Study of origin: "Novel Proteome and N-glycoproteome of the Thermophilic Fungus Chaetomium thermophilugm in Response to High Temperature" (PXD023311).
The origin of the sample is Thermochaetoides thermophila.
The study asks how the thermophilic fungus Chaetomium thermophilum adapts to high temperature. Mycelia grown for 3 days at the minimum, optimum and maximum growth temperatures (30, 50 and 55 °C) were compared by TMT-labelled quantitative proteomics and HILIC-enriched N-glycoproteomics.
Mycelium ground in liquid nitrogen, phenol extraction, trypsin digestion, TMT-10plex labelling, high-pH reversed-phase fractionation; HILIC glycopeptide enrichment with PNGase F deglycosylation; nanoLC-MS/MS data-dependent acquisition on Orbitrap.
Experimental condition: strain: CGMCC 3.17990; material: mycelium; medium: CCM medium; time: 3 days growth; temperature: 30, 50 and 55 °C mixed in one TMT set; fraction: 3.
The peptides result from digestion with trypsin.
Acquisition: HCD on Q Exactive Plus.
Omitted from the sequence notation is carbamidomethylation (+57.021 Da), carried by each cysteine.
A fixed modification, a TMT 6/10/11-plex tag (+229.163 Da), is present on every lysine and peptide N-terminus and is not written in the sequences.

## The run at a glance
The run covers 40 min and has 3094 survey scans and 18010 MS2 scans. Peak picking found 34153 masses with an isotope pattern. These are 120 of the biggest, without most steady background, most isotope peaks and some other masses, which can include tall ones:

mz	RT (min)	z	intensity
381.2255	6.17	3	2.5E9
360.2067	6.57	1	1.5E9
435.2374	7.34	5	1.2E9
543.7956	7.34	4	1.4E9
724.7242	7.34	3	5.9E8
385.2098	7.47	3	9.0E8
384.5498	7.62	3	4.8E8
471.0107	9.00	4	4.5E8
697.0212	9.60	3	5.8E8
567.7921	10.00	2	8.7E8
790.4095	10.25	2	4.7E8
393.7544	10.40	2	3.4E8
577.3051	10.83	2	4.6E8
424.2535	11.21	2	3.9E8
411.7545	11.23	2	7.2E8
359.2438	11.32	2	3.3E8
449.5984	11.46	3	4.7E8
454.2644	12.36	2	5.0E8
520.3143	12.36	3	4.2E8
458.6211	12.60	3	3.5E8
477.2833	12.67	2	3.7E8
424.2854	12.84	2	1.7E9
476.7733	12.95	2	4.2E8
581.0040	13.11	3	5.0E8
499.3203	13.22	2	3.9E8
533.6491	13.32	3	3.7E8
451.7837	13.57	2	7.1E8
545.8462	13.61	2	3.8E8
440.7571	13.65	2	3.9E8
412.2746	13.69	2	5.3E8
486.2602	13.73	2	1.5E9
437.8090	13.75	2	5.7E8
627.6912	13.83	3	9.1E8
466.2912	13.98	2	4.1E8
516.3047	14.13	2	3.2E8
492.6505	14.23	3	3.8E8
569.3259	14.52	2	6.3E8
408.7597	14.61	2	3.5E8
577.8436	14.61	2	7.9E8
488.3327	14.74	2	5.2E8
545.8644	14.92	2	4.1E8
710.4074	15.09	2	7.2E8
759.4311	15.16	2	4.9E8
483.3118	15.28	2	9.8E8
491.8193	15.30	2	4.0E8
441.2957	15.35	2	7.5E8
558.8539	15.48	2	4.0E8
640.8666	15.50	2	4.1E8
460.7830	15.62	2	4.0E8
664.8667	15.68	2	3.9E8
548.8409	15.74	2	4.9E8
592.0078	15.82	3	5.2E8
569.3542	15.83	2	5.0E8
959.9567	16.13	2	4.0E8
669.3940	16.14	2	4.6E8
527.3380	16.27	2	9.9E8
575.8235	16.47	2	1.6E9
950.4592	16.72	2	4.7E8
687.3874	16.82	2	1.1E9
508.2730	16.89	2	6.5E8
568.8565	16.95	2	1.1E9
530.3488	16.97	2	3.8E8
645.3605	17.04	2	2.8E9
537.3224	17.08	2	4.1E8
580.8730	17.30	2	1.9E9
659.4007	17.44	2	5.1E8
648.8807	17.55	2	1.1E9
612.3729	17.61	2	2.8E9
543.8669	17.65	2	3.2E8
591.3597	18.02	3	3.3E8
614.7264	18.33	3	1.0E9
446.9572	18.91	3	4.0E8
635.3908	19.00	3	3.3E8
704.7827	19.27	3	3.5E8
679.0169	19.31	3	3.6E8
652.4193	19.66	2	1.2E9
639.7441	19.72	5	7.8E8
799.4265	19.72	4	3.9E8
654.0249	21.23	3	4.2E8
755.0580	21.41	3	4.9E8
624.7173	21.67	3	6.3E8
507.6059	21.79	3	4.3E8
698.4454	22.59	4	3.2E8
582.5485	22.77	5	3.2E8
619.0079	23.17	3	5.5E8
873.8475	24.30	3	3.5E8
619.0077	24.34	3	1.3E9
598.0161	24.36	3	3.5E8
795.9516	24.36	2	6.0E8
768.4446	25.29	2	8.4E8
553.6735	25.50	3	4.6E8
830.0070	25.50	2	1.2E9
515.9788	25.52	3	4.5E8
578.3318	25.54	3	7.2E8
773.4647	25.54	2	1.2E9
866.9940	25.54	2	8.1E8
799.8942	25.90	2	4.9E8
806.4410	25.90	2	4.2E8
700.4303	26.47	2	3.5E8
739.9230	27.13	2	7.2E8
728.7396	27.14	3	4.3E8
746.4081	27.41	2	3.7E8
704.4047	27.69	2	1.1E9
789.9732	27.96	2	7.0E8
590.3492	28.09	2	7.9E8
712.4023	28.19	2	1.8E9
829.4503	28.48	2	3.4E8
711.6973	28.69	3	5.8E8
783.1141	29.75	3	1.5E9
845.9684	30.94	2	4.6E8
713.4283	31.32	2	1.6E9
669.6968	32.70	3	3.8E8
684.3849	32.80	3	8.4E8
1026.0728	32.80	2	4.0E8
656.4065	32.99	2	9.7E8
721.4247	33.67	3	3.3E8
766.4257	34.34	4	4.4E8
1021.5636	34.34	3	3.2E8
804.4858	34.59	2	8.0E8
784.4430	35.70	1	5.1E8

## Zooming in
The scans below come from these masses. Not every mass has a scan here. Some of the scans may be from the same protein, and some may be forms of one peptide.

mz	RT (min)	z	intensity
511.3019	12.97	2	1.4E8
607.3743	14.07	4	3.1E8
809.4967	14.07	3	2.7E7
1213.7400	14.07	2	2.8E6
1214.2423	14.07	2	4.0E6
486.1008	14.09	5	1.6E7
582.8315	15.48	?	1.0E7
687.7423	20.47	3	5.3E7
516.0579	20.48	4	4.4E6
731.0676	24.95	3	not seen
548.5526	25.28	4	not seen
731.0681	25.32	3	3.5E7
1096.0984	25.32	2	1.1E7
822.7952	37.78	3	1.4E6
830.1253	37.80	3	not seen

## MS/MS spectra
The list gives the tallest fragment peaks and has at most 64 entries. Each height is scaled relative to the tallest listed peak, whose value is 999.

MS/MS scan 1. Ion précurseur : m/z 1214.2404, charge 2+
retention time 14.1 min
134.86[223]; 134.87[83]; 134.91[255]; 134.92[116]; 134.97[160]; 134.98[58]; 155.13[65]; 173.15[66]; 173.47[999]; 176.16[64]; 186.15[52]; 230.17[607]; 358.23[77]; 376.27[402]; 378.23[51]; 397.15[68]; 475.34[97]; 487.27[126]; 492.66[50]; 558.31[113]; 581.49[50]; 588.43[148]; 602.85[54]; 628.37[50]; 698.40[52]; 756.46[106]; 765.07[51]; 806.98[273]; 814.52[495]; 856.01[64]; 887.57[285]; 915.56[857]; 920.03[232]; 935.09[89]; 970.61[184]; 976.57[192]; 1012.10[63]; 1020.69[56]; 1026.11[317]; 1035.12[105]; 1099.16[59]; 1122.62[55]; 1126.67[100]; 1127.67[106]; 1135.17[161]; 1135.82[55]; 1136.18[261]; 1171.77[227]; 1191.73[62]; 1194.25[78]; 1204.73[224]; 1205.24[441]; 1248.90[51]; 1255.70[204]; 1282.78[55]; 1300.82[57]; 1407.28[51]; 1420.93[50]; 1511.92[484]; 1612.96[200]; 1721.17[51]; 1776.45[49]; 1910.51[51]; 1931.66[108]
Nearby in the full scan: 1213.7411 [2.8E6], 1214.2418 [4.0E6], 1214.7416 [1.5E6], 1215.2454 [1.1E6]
Peak assignments: 376.27 y1 | 475.34 y2 | 588.43 y3 | 814.52 y5 | 1171.77 y6 | 1300.82 y7 | 1511.92 y9 | 756.46 y9++ | 935.09 y10++ | 970.61 y11++ | 1035.12 y12++ | 358.23 b1 | 487.27 b2 | 558.31 b3 | 915.56 b4 | 1126.67 b6 | 1255.70 b7 | 1612.96 b8 | 806.98 b8++ | 920.03 b10++ | 976.57 b11++ | 1026.11 b12++ | 887.57 a4 | 1204.73 precursor-H2O++ | 1205.24 precursor-NH3++ | 698.40 int. KPNE | 230.17 tag ion | 1127.67 b6 isotope
Assignment: QEAKPNEKPELVK as its M+1 isotope [0.99]

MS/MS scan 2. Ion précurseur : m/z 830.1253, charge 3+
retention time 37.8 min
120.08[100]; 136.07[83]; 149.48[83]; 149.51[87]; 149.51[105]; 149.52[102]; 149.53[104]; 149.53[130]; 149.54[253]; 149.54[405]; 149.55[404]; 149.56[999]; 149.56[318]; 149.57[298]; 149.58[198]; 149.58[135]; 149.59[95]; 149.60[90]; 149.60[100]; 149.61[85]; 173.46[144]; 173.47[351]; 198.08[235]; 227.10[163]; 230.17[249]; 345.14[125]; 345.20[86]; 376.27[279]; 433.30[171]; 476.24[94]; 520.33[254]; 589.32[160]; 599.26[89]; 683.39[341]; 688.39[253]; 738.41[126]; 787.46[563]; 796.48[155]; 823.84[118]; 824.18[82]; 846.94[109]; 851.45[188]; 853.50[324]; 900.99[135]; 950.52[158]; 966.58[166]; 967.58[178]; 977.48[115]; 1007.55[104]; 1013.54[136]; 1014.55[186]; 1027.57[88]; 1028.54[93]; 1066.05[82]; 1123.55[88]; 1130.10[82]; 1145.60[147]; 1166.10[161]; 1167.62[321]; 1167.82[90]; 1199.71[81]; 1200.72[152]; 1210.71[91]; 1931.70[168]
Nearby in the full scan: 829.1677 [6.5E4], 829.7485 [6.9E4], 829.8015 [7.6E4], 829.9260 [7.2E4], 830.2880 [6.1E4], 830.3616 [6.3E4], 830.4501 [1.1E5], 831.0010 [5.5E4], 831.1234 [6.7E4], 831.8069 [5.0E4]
Peak assignments: -
Assignment: no reliable match

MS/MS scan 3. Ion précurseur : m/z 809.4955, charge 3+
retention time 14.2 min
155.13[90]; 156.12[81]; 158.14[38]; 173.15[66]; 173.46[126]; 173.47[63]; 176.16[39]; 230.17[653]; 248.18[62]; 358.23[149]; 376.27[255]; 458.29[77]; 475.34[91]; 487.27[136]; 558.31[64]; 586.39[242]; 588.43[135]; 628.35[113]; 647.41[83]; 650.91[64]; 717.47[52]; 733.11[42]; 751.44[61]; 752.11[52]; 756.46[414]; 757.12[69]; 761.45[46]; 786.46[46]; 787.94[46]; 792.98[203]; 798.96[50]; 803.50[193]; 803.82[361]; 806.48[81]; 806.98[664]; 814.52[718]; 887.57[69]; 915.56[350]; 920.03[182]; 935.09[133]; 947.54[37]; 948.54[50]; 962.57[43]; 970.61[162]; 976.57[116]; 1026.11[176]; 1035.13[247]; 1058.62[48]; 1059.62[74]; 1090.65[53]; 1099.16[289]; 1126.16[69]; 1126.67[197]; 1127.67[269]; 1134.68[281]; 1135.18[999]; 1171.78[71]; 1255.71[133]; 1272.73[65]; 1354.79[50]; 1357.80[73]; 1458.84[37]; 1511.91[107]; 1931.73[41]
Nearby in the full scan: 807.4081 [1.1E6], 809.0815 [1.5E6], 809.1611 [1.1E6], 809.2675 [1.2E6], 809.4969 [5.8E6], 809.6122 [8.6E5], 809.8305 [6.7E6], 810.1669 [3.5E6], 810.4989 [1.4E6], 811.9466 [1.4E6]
Peak assignments: 376.27 y1 | 475.34 y2 | 588.43 y3 | 717.47 y4 | 814.52 y5 | 1171.78 y6 | 586.39 y6++ | 650.91 y7++ | 1511.91 y9 | 756.46 y9++ | 935.09 y10++ | 970.61 y11++ | 647.41 y11+++ | 1035.13 y12++ | 358.23 b1 | 487.27 b2 | 558.31 b3 | 915.56 b4 | 458.29 b4++ | 1126.67 b6 | 1255.71 b7 | 628.35 b7++ | 806.98 b8++ | 920.03 b10++ | 976.57 b11++ | 1026.11 b12++ | 887.57 a4 | 803.50 precursor-H2O+++ | 803.82 precursor-NH3+++ | 230.17 tag ion | 1127.67 b6 isotope
Assignment: QEAKPNEKPELVK [0.99]

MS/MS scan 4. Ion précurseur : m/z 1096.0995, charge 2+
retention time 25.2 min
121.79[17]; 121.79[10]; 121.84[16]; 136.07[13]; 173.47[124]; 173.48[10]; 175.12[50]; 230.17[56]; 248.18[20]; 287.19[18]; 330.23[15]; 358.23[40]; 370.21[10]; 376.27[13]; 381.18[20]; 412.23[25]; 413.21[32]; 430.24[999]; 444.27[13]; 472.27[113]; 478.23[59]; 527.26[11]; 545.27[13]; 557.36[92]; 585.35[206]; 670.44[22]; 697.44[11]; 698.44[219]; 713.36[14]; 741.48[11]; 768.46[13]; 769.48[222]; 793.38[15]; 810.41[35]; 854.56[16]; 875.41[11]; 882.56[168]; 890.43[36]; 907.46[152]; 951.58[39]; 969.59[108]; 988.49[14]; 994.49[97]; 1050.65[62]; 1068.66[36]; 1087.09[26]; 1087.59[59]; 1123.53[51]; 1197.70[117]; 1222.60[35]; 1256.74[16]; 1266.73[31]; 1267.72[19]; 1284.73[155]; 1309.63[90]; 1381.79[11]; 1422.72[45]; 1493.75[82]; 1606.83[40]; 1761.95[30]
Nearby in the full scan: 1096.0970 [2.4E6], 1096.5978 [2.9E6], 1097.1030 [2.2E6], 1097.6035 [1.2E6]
Peak assignments: 175.12 y1 | 430.24 y4 | 545.27 y5 | 713.36 y7 | 810.41 y8 | 907.46 y9 | 994.49 y10 | 1123.53 y11 | 1222.60 y12 | 1309.63 y13 | 1422.72 y14 | 1493.75 y15 | 1606.83 y16 | 287.19 b1 | 358.23 b2 | 472.27 b3 | 585.35 b4 | 698.44 b5 | 769.48 b6 | 882.56 b7 | 969.59 b8 | 1068.66 b9 | 1197.70 b10 | 1284.73 b11 | 1381.79 b12 | 1761.95 b16 | 412.23 y4-H2O | 413.21 y4-NH3 | 527.26 y5-H2O | 793.38 y8-NH3 | 890.43 y9-NH3 | 951.58 b8-H2O | 1050.65 b9-H2O | 330.23 a2 | 444.27 a3 | 557.36 a4 | 670.44 a5 | 741.48 a6 | 854.56 a7 | 1256.74 a11 | 1087.09 precursor-H2O++ | 1087.59 precursor-NH3++ | 381.18 int. PPAD | 478.23 int. PPPAD | 230.17 tag ion
Assignment: GANIIALSVESPPPADPSAR [0.99]

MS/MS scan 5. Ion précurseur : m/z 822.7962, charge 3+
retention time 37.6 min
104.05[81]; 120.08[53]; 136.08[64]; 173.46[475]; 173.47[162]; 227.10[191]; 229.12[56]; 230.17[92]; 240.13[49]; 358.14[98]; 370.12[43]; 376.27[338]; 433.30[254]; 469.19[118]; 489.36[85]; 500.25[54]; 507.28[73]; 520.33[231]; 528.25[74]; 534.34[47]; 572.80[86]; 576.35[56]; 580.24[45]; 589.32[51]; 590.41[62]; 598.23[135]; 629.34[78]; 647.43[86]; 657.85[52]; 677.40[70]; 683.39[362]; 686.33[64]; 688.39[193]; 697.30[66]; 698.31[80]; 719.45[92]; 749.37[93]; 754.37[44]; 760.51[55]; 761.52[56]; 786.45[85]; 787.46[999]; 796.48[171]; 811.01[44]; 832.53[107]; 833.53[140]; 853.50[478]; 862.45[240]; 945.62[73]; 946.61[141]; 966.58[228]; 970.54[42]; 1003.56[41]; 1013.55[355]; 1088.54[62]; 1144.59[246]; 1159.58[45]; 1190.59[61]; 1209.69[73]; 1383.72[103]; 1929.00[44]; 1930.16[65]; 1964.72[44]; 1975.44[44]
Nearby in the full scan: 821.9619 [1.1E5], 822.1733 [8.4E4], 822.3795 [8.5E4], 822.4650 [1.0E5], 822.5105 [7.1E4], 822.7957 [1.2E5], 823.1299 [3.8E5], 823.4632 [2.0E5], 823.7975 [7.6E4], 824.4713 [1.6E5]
Peak assignments: 376.27 y1 | 433.30 y2 | 520.33 y3 | 683.39 y4 | 796.48 y5 | 853.50 y6 | 966.58 y7 | 1209.69 y10 | 589.32 b3 | 688.39 b4 | 787.46 b5 | 1013.55 b7 | 1144.59 b8 | 1383.72 b11-H2O | 227.10 int. PE | 358.14 int. PEM | 528.25 int. PEMIG | 104.05 M immonium | 136.08 Y immonium | 230.17 tag ion
Assignment: DMIVVPEMIGSVIGIYSGK [0.99]

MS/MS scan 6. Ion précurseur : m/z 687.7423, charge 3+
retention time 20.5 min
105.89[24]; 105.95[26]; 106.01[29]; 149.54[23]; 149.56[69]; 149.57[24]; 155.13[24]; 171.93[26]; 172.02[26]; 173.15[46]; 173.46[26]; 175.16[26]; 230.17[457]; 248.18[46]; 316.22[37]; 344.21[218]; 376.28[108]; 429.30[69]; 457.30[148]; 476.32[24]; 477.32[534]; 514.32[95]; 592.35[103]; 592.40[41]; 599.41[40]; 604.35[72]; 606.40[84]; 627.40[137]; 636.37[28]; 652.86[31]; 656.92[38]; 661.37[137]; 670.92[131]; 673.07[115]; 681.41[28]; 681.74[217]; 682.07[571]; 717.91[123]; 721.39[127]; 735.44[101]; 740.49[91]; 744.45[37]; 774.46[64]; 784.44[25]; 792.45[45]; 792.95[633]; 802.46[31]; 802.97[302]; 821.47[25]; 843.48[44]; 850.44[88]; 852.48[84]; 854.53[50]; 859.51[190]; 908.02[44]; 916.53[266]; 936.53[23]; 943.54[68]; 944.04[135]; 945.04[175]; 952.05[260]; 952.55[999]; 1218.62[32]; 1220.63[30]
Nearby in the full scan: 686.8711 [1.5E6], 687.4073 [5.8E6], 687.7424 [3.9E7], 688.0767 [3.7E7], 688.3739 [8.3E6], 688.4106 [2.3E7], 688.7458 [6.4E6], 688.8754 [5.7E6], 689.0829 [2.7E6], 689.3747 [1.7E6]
Peak assignments: 376.28 y1 | 477.32 y2 | 592.35 y3 | 721.39 y4 | 850.44 y5 | 604.35 y6++ | 661.37 y7++ | 717.91 y8++ | 774.46 y9++ | 802.97 y10++ | 859.51 y11++ | 344.21 b1 | 457.30 b2 | 514.32 b3 | 627.40 b4 | 740.49 b5 | 854.53 b6 | 606.40 b7++ | 670.92 b8++ | 735.44 b9++ | 792.95 b10++ | 843.48 b11++ | 652.86 y7-NH3++ | 784.44 b10-NH3++ | 316.22 a1 | 429.30 a2 | 599.41 a4 | 681.74 precursor-H2O+++ | 682.07 precursor-NH3+++ | 230.17 tag ion
Assignment: NLGLLNKEEDTK [0.99]

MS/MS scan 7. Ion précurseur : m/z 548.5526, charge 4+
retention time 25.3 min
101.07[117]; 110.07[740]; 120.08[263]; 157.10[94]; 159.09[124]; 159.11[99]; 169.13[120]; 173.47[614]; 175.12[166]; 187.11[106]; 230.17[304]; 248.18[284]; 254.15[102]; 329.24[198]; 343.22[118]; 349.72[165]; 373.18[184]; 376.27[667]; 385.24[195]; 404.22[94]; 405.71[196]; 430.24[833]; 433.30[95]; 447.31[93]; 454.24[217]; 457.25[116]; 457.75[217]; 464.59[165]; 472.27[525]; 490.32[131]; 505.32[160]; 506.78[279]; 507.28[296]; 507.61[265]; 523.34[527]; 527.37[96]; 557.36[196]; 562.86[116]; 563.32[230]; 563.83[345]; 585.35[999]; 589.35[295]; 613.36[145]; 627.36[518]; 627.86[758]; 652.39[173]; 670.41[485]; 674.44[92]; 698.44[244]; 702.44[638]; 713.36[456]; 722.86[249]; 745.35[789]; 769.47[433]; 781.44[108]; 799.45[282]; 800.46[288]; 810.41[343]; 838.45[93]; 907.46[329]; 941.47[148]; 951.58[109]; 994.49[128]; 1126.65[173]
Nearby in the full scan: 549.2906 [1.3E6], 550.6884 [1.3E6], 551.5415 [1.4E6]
Same neutral mass as scan 4, at another charge and at about the same time. Shared peaks include scan 4's b5, b6, y1, y4, y7, y8, y9 and y10.
Peak assignments: 175.12 y1 | 430.24 y4 | 713.36 y7 | 810.41 y8 | 405.71 y8++ | 907.46 y9 | 454.24 y9++ | 994.49 y10 | 472.27 b3 | 585.35 b4 | 698.44 b5 | 769.47 b6 | 951.58 b8-H2O | 557.36 a4 | 385.24 int. IALS | 230.17 tag ion
Assignment: GANIIALSVESPPPADPSAR [0.99]

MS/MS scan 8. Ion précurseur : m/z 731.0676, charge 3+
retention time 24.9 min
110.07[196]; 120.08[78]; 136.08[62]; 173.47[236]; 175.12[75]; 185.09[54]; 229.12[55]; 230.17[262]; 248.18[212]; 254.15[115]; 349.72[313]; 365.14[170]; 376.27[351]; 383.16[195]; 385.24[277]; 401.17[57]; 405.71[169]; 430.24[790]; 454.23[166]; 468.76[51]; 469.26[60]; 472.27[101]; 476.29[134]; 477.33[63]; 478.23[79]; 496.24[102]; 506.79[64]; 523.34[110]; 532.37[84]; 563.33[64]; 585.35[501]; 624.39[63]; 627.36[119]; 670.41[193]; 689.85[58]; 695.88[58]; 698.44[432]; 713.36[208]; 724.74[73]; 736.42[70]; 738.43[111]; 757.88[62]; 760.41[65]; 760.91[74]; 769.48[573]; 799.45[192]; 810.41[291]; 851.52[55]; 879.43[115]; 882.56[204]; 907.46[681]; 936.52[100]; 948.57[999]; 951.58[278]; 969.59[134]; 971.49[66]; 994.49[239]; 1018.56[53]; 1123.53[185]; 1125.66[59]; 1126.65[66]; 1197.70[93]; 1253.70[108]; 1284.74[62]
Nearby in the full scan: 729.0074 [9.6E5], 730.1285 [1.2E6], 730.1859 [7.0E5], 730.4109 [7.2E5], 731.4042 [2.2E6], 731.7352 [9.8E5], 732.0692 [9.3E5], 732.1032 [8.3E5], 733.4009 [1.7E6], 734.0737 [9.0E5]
Same neutral mass as scan 7, at another charge and at about the same time. The peaks in common include scan 7's y1, y4, y7, y8, y8++, y9, y9++ and y10.
Peak assignments: 175.12 y1 | 430.24 y4 | 713.36 y7 | 810.41 y8 | 405.71 y8++ | 907.46 y9 | 454.23 y9++ | 994.49 y10 | 1123.53 y11 | 472.27 b3 | 585.35 b4 | 698.44 b5 | 769.48 b6 | 882.56 b7 | 969.59 b8 | 1197.70 b10 | 1284.74 b11 | 951.58 b8-H2O | 185.09 int. SP | 229.12 int. VE | 385.24 int. IALS | 478.23 int. PPPAD | 230.17 tag ion
Assignment: GANIIALSVESPPPADPSAR [0.99]

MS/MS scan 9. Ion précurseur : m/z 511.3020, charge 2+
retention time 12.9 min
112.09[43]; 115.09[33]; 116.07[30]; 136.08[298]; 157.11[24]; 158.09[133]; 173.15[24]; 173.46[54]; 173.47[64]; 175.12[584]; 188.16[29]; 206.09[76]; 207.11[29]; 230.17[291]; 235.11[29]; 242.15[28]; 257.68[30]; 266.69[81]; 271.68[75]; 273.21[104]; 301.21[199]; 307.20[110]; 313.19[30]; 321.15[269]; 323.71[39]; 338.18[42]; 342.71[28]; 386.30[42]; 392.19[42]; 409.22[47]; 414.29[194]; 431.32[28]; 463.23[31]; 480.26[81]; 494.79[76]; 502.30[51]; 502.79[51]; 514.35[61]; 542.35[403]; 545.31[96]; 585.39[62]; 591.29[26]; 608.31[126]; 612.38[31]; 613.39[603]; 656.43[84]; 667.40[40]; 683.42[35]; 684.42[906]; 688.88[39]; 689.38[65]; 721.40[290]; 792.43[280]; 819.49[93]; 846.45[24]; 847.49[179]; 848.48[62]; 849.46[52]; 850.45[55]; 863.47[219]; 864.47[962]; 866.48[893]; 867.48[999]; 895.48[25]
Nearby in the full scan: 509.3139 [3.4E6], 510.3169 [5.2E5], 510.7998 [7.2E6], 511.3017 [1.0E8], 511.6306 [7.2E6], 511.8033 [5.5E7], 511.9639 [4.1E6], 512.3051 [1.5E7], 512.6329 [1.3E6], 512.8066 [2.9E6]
Peak assignments: 175.12 y1 | 338.18 y2 | 409.22 y3 | 480.26 y4 | 608.31 y5 | 721.40 y6 | 301.21 b1 | 414.29 b2 | 542.35 b3 | 613.39 b4 | 684.42 b5 | 847.49 b6 | 157.11 y1-H2O | 158.09 y1-NH3 | 321.15 y2-NH3 | 392.19 y3-NH3 | 463.23 y4-NH3 | 591.29 y5-NH3 | 667.40 b5-NH3 | 273.21 a1 | 386.30 a2 | 514.35 a3 | 585.39 a4 | 656.43 a5 | 819.49 a6 | 502.30 precursor-H2O++ | 502.79 precursor-NH3++ | 207.11 int. AY-CO | 235.11 int. AY | 242.15 int. LQ | 313.19 int. LQA | 112.09 R-NH3 immonium | 136.08 Y immonium | 230.17 tag ion
Assignment: ALQAAYR [0.99]

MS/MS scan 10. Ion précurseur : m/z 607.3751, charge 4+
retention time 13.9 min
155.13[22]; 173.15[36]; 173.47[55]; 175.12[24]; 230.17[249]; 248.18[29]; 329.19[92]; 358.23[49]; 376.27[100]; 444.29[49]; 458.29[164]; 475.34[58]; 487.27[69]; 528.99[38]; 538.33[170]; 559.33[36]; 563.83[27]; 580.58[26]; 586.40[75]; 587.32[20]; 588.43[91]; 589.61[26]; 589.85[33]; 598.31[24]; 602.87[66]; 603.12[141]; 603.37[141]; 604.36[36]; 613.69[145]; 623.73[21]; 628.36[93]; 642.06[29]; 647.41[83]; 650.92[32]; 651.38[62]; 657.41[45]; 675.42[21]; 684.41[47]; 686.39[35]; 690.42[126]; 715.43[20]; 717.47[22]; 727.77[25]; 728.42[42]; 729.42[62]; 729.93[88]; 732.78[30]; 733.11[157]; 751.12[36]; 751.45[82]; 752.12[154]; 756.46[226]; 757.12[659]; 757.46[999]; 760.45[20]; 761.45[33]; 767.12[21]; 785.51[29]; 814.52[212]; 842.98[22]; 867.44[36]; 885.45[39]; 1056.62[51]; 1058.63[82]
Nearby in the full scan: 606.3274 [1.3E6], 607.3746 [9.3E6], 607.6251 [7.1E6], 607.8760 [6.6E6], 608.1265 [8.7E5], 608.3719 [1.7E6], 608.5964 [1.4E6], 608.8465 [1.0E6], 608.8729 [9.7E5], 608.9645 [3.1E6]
Same neutral mass as scan 3, in a different charge state and at about the same time. The peaks in common include scan 3's y2, y3, y4, y5, y6++, y7++, y9++ and y11+++.
Peak assignments: 376.27 y1 | 475.34 y2 | 588.43 y3 | 717.47 y4 | 814.52 y5 | 586.40 y6++ | 650.92 y7++ | 756.46 y9++ | 623.73 y10+++ | 647.41 y11+++ | 690.42 y12+++ | 358.23 b1 | 487.27 b2 | 458.29 b4++ | 563.83 b6++ | 628.36 b7++ | 538.33 b8+++ | 613.69 b10+++ | 651.38 b11+++ | 684.41 b12+++ | 602.87 precursor-H2O++++ | 603.12 precursor-NH3++++ | 230.17 tag ion | 603.37 precursor-NH3++++ isotope
Assignment: QEAKPNEKPELVK [0.99]

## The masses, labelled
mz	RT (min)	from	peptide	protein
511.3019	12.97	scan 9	ALQAAYR	NADH dehydrogenase [ubiquinone] iron-sulfur protein 5 (G0SG48)
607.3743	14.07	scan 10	QEAKPNEKPELVK	40S ribosomal protein s15-like protein (G0S084)
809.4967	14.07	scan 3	QEAKPNEKPELVK	40S ribosomal protein s15-like protein (G0S084)
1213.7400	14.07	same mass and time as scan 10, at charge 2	QEAKPNEKPELVK	40S ribosomal protein s15-like protein (G0S084)
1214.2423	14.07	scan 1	QEAKPNEKPELVK as its M+1 isotope	40S ribosomal protein s15-like protein (G0S084)
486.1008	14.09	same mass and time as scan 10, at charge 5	QEAKPNEKPELVK	40S ribosomal protein s15-like protein (G0S084)
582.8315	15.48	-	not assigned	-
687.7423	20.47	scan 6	NLGLLNKEEDTK	NADH dehydrogenase [ubiquinone] iron-sulfur protein 5 (G0SG48)
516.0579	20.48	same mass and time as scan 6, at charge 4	NLGLLNKEEDTK	NADH dehydrogenase [ubiquinone] iron-sulfur protein 5 (G0SG48)
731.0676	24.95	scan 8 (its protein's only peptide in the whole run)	GANIIALSVESPPPADPSAR	Sm protein B (G0SHQ3) (rests on one peptide)
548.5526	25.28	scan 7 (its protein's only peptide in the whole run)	GANIIALSVESPPPADPSAR	Sm protein B (G0SHQ3) (rests on one peptide)
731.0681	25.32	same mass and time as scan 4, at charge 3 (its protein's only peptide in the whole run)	GANIIALSVESPPPADPSAR	Sm protein B (G0SHQ3) (rests on one peptide)
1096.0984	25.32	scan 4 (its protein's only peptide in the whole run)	GANIIALSVESPPPADPSAR	Sm protein B (G0SHQ3) (rests on one peptide)
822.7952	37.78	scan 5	DMIVVPEMIGSVIGIYSGK	40S ribosomal protein s15-like protein (G0S084)
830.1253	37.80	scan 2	not assigned	-

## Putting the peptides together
- Scans 1, 3, 5 and 10: 2 peptides of 40S ribosomal protein s15-like protein (CTHT_0009120, G0S084, Chaetomium thermophilum). These scans cover residues 73-85 and 90-108 of its 153 residues.
- Scans 6 and 9: 2 peptides of NADH dehydrogenase [ubiquinone] iron-sulfur protein 5 (CTHT_0065020, G0SG48, Chaetomium thermophilum). These scans cover residues 62-68 and 87-98 of its 784 residues.